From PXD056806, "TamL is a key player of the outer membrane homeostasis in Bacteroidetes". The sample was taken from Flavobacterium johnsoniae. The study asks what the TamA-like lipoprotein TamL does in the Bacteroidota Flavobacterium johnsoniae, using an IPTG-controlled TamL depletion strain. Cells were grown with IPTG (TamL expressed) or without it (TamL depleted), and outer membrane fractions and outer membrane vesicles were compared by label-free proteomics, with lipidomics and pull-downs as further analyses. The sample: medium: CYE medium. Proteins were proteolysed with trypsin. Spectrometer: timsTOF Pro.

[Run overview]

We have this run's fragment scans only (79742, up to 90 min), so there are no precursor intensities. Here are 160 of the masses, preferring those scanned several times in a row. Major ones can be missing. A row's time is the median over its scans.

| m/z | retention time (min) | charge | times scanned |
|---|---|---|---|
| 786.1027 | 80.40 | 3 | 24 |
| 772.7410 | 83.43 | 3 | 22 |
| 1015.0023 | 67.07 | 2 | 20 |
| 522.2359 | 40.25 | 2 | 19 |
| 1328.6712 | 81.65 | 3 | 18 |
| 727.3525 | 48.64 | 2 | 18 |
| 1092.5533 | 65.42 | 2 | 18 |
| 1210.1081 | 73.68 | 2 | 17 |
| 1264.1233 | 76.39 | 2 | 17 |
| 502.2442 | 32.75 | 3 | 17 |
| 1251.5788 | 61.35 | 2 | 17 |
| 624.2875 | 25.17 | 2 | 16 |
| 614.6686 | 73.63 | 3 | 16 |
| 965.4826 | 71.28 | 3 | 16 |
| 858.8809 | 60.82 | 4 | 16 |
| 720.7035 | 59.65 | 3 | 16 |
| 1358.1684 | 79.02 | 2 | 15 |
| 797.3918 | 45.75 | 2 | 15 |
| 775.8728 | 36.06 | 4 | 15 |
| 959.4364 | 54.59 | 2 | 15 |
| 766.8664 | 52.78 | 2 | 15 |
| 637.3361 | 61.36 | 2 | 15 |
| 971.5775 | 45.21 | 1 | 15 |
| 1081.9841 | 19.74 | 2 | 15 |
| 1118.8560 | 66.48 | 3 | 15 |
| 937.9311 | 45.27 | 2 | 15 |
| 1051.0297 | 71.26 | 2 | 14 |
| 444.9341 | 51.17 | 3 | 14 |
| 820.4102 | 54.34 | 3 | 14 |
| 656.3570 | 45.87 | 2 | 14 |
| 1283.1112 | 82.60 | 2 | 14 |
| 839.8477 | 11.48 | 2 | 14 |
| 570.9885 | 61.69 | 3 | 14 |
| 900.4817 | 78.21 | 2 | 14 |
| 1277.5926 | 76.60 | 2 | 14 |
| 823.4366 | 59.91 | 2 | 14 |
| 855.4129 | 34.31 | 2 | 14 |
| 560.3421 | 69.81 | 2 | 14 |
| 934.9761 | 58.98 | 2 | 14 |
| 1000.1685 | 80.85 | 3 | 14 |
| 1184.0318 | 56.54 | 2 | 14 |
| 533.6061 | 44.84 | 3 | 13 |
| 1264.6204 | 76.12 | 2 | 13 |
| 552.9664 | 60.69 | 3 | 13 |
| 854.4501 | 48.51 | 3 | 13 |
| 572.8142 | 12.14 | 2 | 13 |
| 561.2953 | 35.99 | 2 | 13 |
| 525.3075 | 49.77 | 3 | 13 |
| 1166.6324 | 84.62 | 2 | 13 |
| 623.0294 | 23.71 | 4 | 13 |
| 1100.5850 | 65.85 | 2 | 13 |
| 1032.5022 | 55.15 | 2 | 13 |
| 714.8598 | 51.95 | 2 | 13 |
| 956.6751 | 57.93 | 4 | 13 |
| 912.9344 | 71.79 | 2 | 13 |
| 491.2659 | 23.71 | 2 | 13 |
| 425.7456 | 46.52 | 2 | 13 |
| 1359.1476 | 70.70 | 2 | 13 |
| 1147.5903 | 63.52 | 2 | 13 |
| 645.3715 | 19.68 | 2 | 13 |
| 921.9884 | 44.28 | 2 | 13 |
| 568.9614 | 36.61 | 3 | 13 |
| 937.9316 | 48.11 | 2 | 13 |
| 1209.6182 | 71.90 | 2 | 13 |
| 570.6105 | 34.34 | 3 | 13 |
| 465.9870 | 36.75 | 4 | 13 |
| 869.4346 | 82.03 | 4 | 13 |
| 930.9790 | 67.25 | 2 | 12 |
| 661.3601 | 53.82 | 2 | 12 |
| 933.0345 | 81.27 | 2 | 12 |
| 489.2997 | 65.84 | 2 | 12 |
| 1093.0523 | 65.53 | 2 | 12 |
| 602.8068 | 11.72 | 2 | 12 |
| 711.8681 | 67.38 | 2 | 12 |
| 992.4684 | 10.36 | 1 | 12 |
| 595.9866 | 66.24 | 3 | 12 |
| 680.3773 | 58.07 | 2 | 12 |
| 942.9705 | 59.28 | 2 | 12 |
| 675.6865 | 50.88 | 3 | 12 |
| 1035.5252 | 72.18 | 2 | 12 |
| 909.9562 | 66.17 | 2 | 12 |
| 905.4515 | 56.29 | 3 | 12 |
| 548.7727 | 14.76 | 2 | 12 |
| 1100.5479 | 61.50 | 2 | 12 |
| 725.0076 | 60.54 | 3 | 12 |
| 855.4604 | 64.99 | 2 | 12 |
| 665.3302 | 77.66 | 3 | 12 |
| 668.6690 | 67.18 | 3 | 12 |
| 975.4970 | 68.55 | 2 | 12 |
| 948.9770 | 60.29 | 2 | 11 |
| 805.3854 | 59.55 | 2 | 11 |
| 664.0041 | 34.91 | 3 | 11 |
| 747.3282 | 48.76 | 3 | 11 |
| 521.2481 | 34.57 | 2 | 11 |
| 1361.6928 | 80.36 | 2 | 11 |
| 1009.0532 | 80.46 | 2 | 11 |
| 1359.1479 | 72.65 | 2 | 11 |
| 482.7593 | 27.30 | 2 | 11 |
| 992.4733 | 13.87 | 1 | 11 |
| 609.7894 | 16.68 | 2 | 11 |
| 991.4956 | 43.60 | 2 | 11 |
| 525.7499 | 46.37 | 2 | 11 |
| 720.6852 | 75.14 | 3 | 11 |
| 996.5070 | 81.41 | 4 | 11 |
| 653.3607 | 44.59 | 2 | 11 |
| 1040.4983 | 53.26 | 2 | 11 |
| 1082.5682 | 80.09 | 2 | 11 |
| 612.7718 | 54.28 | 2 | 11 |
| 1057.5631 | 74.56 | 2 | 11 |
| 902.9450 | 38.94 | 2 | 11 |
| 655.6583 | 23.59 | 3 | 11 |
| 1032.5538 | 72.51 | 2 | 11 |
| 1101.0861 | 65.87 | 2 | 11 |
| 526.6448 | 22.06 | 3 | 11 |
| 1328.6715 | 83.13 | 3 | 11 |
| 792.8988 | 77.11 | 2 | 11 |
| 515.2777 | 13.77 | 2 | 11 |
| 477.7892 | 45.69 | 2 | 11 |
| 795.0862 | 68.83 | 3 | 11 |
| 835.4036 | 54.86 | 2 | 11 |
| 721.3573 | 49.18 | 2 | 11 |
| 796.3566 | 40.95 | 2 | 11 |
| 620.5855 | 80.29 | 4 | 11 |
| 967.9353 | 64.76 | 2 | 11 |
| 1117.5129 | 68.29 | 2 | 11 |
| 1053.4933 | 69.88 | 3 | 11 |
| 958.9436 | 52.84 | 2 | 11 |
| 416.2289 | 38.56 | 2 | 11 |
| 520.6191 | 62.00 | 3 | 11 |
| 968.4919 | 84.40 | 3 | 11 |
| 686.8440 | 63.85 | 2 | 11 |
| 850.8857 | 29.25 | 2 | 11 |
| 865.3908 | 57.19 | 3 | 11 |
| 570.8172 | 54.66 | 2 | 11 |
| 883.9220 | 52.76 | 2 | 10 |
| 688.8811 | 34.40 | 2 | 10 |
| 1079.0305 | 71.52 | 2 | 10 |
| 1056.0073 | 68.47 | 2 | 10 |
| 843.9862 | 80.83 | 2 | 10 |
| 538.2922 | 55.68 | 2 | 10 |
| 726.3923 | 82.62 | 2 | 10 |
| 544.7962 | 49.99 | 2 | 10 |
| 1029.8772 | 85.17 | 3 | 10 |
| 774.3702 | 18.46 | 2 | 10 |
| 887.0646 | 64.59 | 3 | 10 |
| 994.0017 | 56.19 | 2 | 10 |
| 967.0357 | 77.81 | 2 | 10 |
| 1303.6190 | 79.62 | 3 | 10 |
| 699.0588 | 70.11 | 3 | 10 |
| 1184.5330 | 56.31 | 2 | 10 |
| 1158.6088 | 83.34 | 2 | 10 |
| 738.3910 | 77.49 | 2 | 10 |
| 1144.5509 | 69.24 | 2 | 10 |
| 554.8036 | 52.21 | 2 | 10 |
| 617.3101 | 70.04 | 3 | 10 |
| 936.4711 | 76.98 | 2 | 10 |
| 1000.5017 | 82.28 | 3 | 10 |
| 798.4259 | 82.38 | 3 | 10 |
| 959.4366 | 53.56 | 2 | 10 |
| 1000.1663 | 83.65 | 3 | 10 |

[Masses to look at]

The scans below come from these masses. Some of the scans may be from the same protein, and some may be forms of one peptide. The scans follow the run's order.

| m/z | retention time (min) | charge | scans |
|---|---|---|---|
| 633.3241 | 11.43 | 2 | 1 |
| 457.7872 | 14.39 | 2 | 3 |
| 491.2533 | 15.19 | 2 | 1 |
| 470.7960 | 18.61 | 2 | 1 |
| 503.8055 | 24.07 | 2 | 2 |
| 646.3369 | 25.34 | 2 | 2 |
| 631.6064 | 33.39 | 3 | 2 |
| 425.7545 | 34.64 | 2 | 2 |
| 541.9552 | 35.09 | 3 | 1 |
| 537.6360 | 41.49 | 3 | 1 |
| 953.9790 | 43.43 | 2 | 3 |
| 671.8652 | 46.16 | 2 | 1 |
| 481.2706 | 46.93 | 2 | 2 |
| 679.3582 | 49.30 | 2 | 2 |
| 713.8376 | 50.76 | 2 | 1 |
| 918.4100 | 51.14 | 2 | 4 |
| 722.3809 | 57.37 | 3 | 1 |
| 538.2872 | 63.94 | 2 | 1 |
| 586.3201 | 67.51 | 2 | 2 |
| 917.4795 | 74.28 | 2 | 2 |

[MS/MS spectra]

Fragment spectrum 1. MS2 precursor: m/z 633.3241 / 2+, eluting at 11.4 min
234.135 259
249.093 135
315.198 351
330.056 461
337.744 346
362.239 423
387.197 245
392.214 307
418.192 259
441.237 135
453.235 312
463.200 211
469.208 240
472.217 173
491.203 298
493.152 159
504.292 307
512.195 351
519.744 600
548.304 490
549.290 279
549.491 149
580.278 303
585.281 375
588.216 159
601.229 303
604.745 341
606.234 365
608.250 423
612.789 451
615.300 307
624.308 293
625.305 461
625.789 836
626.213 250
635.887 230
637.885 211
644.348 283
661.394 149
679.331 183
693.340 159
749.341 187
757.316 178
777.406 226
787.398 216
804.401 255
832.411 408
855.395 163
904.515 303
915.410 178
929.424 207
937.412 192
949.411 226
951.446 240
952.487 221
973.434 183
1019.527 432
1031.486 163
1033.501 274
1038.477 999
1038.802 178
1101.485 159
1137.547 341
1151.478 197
Leading candidate: KVSPDDFDSKK
Confidence: 0.90
Protein: Glyoxalase/bleomycin resistance protein/dioxygenase (Fjoh_3191, A5FF04)
Ion assignments: 362.239 is y3, 519.744 is y9(2+), 951.446 is y8, 973.434 is b9-H2O, 1038.477 is y9, 1137.547 is y10

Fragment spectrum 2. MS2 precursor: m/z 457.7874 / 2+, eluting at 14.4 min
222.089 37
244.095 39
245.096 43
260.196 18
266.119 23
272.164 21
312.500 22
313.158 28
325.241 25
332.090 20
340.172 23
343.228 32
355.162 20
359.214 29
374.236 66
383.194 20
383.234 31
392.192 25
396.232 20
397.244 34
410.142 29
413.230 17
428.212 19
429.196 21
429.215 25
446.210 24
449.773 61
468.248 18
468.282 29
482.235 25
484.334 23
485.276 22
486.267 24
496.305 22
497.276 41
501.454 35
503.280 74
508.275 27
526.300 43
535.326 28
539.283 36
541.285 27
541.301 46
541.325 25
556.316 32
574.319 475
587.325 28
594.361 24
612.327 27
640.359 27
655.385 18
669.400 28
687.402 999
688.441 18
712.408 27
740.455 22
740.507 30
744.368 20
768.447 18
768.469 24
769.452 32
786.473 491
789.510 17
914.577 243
Leading candidate: KVLAENLK
Confidence: 0.99
Protein: Large ribosomal subunit protein bL9 (rplI, A5FE75)
Ion assignments: 260.196 is y2, 374.236 is y3, 428.212 is int. LAEN, 485.276 is y4-H2O, 503.280 is y4, 541.325 is b5, 556.316 is y5-H2O, 574.319 is y5, 655.385 is b6, 669.400 is y6-H2O, 687.402 is y6, 768.469 is b7, 769.452 is y7-NH3, 786.473 is y7

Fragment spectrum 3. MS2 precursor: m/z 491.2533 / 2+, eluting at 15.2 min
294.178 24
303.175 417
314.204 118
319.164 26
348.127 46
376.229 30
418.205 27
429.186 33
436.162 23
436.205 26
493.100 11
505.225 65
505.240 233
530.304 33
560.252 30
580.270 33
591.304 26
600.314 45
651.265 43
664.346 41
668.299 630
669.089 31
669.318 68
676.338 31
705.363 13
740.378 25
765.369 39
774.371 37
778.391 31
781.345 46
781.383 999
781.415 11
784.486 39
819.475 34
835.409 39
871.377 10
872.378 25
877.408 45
Leading candidate: TVIYSDQR
Confidence: 0.99
Protein: Ribonuclease R (rnr, A0A1M5HMR3)
Ion assignments: 303.175 is y2, 314.204 is b3, 418.205 is y3, 505.240 is y4, 651.265 is y5-NH3, 668.299 is y5, 781.383 is y6

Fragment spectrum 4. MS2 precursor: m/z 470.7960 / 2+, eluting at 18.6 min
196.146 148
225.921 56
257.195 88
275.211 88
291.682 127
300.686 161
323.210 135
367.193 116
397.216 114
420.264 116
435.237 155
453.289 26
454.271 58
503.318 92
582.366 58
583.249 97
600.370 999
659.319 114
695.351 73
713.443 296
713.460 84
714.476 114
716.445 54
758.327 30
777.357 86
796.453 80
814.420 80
Leading candidate: QVIPIDKK
Confidence: 0.99
Protein: Thiol-disulfide isomerase or thioredoxin (SAMN05444388_101701, A0A1M5H5D7)
Ion assignments: 257.195 is y2-H2O, 275.211 is y2, 291.682 is y5-H2O(2+), 300.686 is y5(2+), 323.210 is b3-H2O, 420.264 is b4-H2O, 503.318 is y4, 582.366 is y5-H2O, 600.370 is y5, 713.460 is y6

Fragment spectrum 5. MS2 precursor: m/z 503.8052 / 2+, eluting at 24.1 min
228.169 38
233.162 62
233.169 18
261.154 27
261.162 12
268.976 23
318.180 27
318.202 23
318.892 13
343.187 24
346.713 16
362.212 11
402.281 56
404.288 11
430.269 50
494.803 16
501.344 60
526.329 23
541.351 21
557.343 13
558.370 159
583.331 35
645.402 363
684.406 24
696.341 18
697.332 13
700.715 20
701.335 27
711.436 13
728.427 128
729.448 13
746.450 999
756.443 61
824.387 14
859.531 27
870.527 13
Leading candidate: FITSGVVKR
Confidence: 0.99
Protein: Large ribosomal subunit protein bL9 (rplI, A5FE75)
Ion assignments: 228.169 is int. VK, 233.162 is a2, 261.162 is b2, 362.212 is b3, 402.281 is y3, 430.269 is y8(2+), 494.803 is p-H2O(2+), 501.344 is y4, 541.351 is y5-NH3, 558.370 is y5, 645.402 is y6, 746.450 is y7, 859.531 is y8

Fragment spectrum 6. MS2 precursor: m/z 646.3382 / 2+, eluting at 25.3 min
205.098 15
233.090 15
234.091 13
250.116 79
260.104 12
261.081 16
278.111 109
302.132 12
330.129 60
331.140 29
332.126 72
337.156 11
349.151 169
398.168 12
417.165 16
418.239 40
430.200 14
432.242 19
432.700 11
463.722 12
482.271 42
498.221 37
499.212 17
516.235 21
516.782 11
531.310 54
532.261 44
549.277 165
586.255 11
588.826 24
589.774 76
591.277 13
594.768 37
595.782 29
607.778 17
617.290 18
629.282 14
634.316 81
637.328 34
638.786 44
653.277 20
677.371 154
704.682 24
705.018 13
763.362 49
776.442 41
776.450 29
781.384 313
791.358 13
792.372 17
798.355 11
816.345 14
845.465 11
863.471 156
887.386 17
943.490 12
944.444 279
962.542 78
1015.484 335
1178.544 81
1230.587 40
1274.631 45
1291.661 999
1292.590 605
Leading candidate: DDVVSVKPGYGR
Confidence: 0.99
Protein: Large ribosomal subunit protein bL9 (rplI, A5FE75)
Ion assignments: 302.132 is a3, 330.129 is b3, 432.242 is y8(2+), 498.221 is b5-H2O, 516.235 is b5, 531.310 is y10(2+), 532.261 is y5-NH3, 549.277 is y5, 588.826 is y11(2+), 637.328 is p-H2O(2+), 677.371 is y6, 776.442 is y7, 845.465 is y8-H2O, 863.471 is y8, 962.542 is y9, 1291.661 is p
Likely interfering peptide: NYAYFTDRDK, charge 2, m/z 646.80; its peaks: 349.151 is b3, 418.239 is y3, 634.316 is y5, 781.384 is y6, 944.444 is y7, 1015.484 is y8, 1178.544 is y9

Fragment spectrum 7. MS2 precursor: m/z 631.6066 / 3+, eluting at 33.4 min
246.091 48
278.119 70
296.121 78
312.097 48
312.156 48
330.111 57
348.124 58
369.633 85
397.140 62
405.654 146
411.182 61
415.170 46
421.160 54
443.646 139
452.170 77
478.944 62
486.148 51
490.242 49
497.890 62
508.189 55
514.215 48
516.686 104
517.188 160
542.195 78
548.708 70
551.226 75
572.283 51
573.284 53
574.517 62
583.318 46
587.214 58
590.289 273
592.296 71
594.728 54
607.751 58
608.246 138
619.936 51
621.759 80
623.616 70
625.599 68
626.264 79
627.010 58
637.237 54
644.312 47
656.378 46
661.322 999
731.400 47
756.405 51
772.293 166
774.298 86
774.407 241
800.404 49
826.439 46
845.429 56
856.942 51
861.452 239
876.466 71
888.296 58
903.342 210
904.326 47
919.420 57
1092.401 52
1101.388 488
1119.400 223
Leading candidate: C[Carbamidomethyl]LHC[Carbamidomethyl]SNMESLATNAER
Confidence: 0.90
Protein: Ribonuclease R (rnr, A0A1M5HMR3)
Ion assignments: 246.091 is int. NM, 330.111 is int. MES-H2O, 348.124 is int. MES, 411.182 is b3, 443.646 is b7-NH3(2+), 452.170 is b7(2+), 516.686 is b8(2+), 572.283 is y5-H2O, 590.289 is y5, 607.751 is b10-H2O(2+), 625.599 is p-H2O(3+), 644.312 is y6-NH3, 661.322 is y6, 756.405 is y7-H2O, 772.293 is b6, 774.407 is y7, 861.452 is y8, 903.342 is b7, 1101.388 is b9-H2O, 1119.400 is b9

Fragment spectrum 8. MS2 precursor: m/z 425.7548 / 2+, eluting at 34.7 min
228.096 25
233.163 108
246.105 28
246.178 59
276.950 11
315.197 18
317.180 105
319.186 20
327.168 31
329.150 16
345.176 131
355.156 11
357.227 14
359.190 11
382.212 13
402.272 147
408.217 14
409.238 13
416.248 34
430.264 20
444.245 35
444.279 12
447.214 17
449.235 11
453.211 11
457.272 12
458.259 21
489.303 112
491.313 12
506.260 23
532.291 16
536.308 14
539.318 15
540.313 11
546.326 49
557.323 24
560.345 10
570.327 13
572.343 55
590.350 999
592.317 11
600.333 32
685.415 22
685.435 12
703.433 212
Relative to scan 5, the neutral mass is about 156.10 Da lighter. Moved by the same mass: that scan's y3 to 246.178 (y2 here), y5 to 402.272 (y4 here), y6 to 489.303 (y5 here), y7 to 590.350 (y6 here), y8 to 703.433 (y7 here).
Leading candidate: FITSGVVK
Confidence: 0.99
Protein: Large ribosomal subunit protein bL9 (rplI, A5FE75)
Ion assignments: 233.163 is a2, 246.178 is y2, 345.176 is int. TSGV, 359.190 is int. ITSG, 402.272 is y4, 449.235 is b4, 489.303 is y5, 506.260 is b5, 572.343 is y6-H2O, 590.350 is y6, 685.415 is y7-H2O, 703.433 is y7

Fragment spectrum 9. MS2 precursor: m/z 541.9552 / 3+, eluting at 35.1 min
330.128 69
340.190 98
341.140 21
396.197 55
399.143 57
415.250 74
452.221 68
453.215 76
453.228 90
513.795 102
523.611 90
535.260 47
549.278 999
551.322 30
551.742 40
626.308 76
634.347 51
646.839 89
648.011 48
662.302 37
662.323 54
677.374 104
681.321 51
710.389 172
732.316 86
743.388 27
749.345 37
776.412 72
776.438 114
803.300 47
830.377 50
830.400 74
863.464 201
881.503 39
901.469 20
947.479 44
Against scan 6, the neutral mass is about 332.18 Da heavier. The peaks in common include scan 6's y5, y6, y7 and y8. Shifted by that mass: scan 6's b3 to 662.323 (b6 here).
Leading candidate: GFKDDVVSVKPGYGR
Confidence: 0.99
Protein: Large ribosomal subunit protein bL9 (rplI, A5FE75)
Ion assignments: 330.128 is int. DDV, 452.221 is y4, 549.278 is y5, 662.323 is b6, 677.374 is y6, 710.389 is y13(2+), 776.438 is y7, 830.400 is b8-H2O, 863.464 is y8, 947.479 is b9

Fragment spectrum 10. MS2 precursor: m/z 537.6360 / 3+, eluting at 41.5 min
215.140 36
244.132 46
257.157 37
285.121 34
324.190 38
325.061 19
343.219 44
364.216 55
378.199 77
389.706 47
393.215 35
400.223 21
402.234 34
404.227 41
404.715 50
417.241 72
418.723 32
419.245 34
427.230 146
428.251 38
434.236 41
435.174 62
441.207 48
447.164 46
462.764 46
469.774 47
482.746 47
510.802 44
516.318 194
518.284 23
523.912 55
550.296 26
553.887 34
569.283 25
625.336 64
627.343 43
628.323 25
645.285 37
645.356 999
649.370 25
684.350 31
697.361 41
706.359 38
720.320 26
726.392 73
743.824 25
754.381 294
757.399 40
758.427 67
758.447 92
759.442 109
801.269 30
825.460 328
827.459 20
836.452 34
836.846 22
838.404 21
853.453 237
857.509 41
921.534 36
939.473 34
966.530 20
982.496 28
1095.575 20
Leading candidate: GKRPEGEVIEVIER
Confidence: 0.90
Protein: Ribonuclease R (rnr, A0A1M5HMR3)
Ion assignments: 400.223 is y3-NH3, 417.241 is y3, 418.723 is b8-NH3(2+), 427.230 is b8(2+), 516.318 is y4, 625.336 is b6, 627.343 is y5-H2O, 628.323 is y5-NH3, 645.356 is y5, 726.392 is a7, 754.381 is b7, 758.447 is y6, 825.460 is a8, 853.453 is b8, 857.509 is y7, 966.530 is b9, 1095.575 is b10

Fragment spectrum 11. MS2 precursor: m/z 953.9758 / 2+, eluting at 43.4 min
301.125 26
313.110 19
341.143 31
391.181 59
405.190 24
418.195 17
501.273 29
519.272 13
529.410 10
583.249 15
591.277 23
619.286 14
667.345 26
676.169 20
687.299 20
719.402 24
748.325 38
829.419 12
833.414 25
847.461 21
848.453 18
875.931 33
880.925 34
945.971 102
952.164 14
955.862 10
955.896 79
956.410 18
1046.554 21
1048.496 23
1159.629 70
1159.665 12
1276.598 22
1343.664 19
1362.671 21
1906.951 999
Leading candidate: GVNESNFLAQQSLKDEK
Confidence: 0.99
Protein: Thiol-disulfide isomerase or thioredoxin (SAMN05444388_101701, A0A1M5H5D7)
Ion assignments: 391.181 is y3, 501.273 is y4-H2O, 519.272 is y4, 583.249 is b6-H2O, 719.402 is y6, 748.325 is b7, 847.461 is y7, 875.931 is y15(2+), 880.925 is b16(2+), 1046.554 is y9, 1159.629 is y10, 1906.951 is p

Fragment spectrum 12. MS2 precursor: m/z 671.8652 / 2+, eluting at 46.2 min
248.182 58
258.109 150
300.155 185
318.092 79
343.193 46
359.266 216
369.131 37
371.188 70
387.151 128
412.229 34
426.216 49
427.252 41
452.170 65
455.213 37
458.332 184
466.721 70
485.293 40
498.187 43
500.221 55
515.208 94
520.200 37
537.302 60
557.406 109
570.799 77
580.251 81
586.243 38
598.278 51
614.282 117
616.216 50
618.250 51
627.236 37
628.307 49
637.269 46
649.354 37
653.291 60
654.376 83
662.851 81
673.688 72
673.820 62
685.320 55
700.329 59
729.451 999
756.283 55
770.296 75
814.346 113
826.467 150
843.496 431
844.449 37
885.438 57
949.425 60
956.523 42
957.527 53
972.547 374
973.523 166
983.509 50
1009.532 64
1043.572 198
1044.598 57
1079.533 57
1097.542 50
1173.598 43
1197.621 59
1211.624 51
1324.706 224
Leading candidate: LGEAENGDVVLVK
Confidence: 0.99
Protein: Ribonuclease R (rnr, A0A1M5HMR3)
Ion assignments: 258.109 is int. GEA, 300.155 is b3, 359.266 is y3, 371.188 is b4, 387.151 is int. GEAE, 427.252 is int. DVVL, 458.332 is y4, 557.406 is y5, 614.282 is b6, 653.291 is b7-H2O, 662.851 is p-H2O(2+), 729.451 is y7, 826.467 is y8-NH3, 843.496 is y8, 972.547 is y9, 1043.572 is y10, 1079.533 is b11-H2O, 1097.542 is b11, 1211.624 is y12-H2O

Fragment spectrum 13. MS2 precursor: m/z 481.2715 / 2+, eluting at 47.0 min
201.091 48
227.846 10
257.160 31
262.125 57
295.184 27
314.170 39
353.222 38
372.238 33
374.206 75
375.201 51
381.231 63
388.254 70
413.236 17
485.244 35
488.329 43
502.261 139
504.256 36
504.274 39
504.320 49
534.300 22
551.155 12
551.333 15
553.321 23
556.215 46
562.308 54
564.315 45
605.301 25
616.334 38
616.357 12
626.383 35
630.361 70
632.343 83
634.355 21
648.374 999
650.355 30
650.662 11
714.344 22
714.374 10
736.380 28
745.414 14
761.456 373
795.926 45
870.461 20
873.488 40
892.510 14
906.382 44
Leading candidate: AEIPYLQK
Confidence: 0.75
Lower-ranked matches: other, probability 0.25
Protein: Thiol-disulfide isomerase or thioredoxin (SAMN05444388_101701, A0A1M5H5D7), if the peptide is right
Ion assignments: 201.091 is b2, 257.160 is y2-H2O, 314.170 is b3, 374.206 is int. IPY, 381.231 is y6(2+), 388.254 is y3, 534.300 is y4-NH3, 648.374 is y5, 761.456 is y6, 873.488 is y7-NH3

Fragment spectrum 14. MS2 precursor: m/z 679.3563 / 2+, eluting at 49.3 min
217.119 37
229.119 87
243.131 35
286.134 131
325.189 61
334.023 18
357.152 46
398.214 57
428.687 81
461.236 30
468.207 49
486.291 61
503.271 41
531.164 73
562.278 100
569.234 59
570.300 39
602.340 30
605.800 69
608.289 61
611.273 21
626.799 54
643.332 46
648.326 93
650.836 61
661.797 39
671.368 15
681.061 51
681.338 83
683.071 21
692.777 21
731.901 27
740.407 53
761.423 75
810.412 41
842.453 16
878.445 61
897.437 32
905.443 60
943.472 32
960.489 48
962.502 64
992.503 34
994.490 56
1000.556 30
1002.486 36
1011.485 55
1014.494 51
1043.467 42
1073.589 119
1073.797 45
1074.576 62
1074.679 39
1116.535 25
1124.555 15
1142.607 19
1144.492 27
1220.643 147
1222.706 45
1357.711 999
Leading candidate: HFIAEGIENISK
Confidence: 0.90
Protein: Glyoxalase/bleomycin resistance protein/dioxygenase (Fjoh_3191, A5FF04)
Ion assignments: 217.119 is y2-NH3, 398.214 is b3, 897.437 is b8, 943.472 is y9-NH3, 960.489 is y9, 1011.485 is b9, 1073.589 is y10, 1124.555 is b10, 1220.643 is y11

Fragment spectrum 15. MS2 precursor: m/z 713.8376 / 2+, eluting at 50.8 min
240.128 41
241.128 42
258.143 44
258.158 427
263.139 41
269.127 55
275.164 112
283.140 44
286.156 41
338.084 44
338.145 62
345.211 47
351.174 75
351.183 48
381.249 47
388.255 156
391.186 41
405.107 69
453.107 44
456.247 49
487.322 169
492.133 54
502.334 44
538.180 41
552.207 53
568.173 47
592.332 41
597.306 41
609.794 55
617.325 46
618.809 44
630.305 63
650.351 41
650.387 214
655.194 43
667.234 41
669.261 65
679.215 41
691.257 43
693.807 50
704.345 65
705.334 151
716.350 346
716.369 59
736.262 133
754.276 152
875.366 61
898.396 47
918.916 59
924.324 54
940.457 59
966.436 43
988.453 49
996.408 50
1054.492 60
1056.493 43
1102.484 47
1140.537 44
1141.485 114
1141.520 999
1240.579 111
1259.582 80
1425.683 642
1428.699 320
Leading candidate: WVSDC[Carbamidomethyl]EYVLQK
Confidence: 0.99
Protein: Hypothetical lipoprotein (Fjoh_2481, A5FH03)
Ion assignments: 258.143 is y2-NH3, 258.158 is a2, 286.156 is b2, 388.255 is y3, 405.107 is int. DC[Carbamidomethyl]E, 487.322 is y4, 568.173 is int. DC[Carbamidomethyl]EY, 650.387 is y5, 705.334 is p-NH3(2+), 1054.492 is y8, 1141.520 is y9, 1240.579 is y10

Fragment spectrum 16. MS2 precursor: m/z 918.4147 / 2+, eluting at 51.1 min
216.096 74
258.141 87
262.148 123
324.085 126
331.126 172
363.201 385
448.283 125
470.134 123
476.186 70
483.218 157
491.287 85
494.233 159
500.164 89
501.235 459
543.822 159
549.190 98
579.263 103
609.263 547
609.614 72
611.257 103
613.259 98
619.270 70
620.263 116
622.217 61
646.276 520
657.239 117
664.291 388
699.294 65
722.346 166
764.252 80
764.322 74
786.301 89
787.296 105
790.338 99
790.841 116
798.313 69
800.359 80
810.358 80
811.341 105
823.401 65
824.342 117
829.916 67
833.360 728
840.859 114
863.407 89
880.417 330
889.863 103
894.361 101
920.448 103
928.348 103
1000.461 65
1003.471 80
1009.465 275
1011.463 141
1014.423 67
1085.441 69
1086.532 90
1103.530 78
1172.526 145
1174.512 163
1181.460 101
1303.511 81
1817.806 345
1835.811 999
Leading candidate: AVSQDYYEGTIDMTSR
Confidence: 0.99
Protein: Ribonuclease R (rnr, A0A1M5HMR3)
Ion assignments: 216.096 is int. SQ, 258.141 is b3, 262.148 is y2, 331.126 is int. SQD, 363.201 is y3, 483.218 is b5-H2O, 494.233 is y4, 501.235 is b5, 609.263 is y5, 646.276 is b6-H2O, 664.291 is b6, 722.346 is y6, 823.401 is y7, 824.342 is y14-H2O(2+), 833.360 is y14(2+), 863.407 is y8-NH3, 880.417 is y8, 1009.465 is y9, 1172.526 is y10, 1835.811 is p

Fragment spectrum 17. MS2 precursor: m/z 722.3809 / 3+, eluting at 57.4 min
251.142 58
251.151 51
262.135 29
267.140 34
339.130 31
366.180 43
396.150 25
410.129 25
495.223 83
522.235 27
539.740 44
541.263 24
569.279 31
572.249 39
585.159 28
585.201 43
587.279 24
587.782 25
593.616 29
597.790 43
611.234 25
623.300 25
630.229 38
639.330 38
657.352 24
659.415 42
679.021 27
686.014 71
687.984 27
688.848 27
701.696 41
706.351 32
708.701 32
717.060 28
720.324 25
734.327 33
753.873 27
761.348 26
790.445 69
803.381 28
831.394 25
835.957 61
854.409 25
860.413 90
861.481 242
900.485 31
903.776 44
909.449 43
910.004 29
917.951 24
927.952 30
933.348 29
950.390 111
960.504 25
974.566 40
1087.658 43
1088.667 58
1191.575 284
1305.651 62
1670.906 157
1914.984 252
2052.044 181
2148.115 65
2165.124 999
Leading candidate: IHDEPNEDKLIAMQTVIAK
Confidence: 0.99
Protein: Ribonuclease R (rnr, A0A1M5HMR3)
Ion assignments: 251.151 is b2, 366.180 is b3, 495.223 is b4, 539.740 is b9(2+), 587.279 is b10-H2O(2+), 587.782 is b10-NH3(2+), 659.415 is y6, 753.873 is b13(2+), 790.445 is y7, 835.957 is y15(2+), 861.481 is y8, 900.485 is y16(2+), 909.449 is b16-NH3(2+), 917.951 is b16(2+), 933.348 is b8-NH3, 950.390 is b8, 974.566 is y9, 1087.658 is y10, 1088.667 is y10+i, 1191.575 is b10, 1670.906 is y15, 1914.984 is y17, 2052.044 is y18, 2165.124 is p

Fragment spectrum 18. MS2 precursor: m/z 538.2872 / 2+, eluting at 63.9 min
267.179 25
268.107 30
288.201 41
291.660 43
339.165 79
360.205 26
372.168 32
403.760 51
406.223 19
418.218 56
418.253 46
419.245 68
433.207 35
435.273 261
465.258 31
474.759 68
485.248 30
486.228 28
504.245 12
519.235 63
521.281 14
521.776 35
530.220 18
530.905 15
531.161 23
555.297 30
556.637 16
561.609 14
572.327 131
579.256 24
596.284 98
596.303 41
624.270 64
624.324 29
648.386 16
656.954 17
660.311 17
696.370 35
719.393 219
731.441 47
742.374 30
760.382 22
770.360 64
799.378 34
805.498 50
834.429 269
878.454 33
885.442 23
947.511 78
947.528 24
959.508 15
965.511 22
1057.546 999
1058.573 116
Leading candidate: QLDFHFLR
Confidence: 0.99
Protein: Ribonuclease R (rnr, A0A1M5HMR3)
Ion assignments: 288.201 is y2, 339.165 is b3-H2O, 360.205 is y5(2+), 435.273 is y3, 465.258 is y7-H2O(2+), 486.228 is b4-H2O, 504.245 is b4, 555.297 is y4-NH3, 572.327 is y4, 624.270 is b5-NH3, 719.393 is y5, 770.360 is b6-H2O, 834.429 is y6, 947.511 is y7

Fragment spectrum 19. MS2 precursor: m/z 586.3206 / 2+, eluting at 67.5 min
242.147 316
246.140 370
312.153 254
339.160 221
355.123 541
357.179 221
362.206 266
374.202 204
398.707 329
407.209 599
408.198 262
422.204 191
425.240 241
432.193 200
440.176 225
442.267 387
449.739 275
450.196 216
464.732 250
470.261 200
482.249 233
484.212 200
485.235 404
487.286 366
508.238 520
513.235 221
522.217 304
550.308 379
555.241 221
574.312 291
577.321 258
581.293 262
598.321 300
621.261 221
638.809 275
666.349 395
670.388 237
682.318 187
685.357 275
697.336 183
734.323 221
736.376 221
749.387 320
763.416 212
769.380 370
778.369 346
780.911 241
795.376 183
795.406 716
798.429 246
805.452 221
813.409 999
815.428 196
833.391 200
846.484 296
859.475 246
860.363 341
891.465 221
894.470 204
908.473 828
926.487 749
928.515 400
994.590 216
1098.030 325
Leading candidate: LQDQLNTLLN
Confidence: 0.99
Protein: Thiol-disulfide isomerase or thioredoxin (SAMN05444388_101701, A0A1M5H5D7)
Ion assignments: 242.147 is b2, 246.140 is y2, 339.160 is b3-H2O, 357.179 is b3, 442.267 is y4-H2O, 485.235 is b4, 574.312 is y5, 577.321 is p-H2O(2+), 581.293 is b5-NH3, 598.321 is b5, 670.388 is y6-NH3, 795.406 is b7-H2O, 798.429 is y7-NH3, 813.409 is b7, 908.473 is b8-H2O, 926.487 is b8

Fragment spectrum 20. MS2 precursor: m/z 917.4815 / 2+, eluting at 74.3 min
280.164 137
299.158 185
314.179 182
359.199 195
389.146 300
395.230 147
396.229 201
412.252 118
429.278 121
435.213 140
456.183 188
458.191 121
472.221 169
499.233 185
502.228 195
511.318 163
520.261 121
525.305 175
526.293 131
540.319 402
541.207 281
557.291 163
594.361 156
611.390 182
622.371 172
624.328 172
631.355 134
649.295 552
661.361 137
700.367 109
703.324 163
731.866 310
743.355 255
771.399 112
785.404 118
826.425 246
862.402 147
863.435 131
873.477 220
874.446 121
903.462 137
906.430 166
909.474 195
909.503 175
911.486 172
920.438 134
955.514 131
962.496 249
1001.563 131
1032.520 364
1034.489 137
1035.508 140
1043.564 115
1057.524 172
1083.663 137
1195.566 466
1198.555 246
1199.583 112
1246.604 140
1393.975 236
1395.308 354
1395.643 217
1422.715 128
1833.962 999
Leading candidate: ALLNQVYAVNVEMVDR
Confidence: 0.99
Protein: Glyoxalase/bleomycin resistance protein/dioxygenase (Fjoh_3191, A5FF04)
Ion assignments: 395.230 is b4-NH3, 412.252 is b4, 520.261 is y4, 540.319 is b5, 649.295 is y5, 785.404 is b7-NH3, 862.402 is y7, 873.477 is b8, 955.514 is b9-NH3, 1032.520 is y9, 1195.566 is y10, 1422.715 is y12

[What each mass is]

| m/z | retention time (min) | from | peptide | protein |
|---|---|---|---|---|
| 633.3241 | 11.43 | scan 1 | KVSPDDFDSKK | Glyoxalase/bleomycin resistance protein/dioxygenase (A5FF04) |
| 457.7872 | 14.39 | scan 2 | KVLAENLK | rplI |
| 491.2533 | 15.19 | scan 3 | TVIYSDQR | rnr |
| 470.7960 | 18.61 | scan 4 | QVIPIDKK | Thiol-disulfide isomerase or thioredoxin (A0A1M5H5D7) |
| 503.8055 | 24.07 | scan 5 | FITSGVVKR | rplI |
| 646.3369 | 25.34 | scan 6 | DDVVSVKPGYGR | rplI |
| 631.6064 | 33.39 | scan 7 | C[Carbamidomethyl]LHC[Carbamidomethyl]SNMESLATNAER | rnr |
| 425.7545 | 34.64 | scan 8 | FITSGVVK | rplI |
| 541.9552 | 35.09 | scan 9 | GFKDDVVSVKPGYGR | rplI |
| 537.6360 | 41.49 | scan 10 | GKRPEGEVIEVIER | rnr |
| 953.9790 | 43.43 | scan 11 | GVNESNFLAQQSLKDEK | Thiol-disulfide isomerase or thioredoxin (A0A1M5H5D7) |
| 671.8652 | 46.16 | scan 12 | LGEAENGDVVLVK | rnr |
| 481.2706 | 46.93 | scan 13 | AEIPYLQK (uncertain) | Thiol-disulfide isomerase or thioredoxin (A0A1M5H5D7), if the peptide is right |
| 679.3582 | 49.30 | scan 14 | HFIAEGIENISK | Glyoxalase/bleomycin resistance protein/dioxygenase (A5FF04) |
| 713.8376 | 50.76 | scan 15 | WVSDC[Carbamidomethyl]EYVLQK | Hypothetical lipoprotein (A5FH03) |
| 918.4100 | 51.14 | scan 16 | AVSQDYYEGTIDMTSR | rnr |
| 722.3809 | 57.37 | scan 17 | IHDEPNEDKLIAMQTVIAK | rnr |
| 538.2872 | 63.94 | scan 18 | QLDFHFLR | rnr |
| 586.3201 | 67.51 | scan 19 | LQDQLNTLLN | Thiol-disulfide isomerase or thioredoxin (A0A1M5H5D7) |
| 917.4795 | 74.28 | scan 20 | ALLNQVYAVNVEMVDR | Glyoxalase/bleomycin resistance protein/dioxygenase (A5FF04) |

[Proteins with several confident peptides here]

- Scans 1, 14 and 20: 3 peptides of Glyoxalase/bleomycin resistance protein/dioxygenase (Fjoh_3191, A5FF04). These scans cover residues 211-221 and 243-270 of its 334 residues.
- Scans 2, 5, 6, 8 and 9: 5 peptides of Large ribosomal subunit protein bL9 (rplI, A5FE75). These scans cover residues 13-27, 45-52 and 112-120 of its 146 residues.
- Scans 3, 7, 10, 12, 16, 17 and 18: 7 peptides of Ribonuclease R (rnr, A0A1M5HMR3). These scans cover residues 76-91, 131-144, 180-192, 370-377, 493-511, 610-625 and 716-723 of its 726 residues.
- Scans 4, 11 and 19: 3 peptides of Thiol-disulfide isomerase or thioredoxin (SAMN05444388_101701, A0A1M5H5D7). These scans cover residues 49-56, 108-124 and 322-331 of its 331 residues. Scan 13 may belong here too.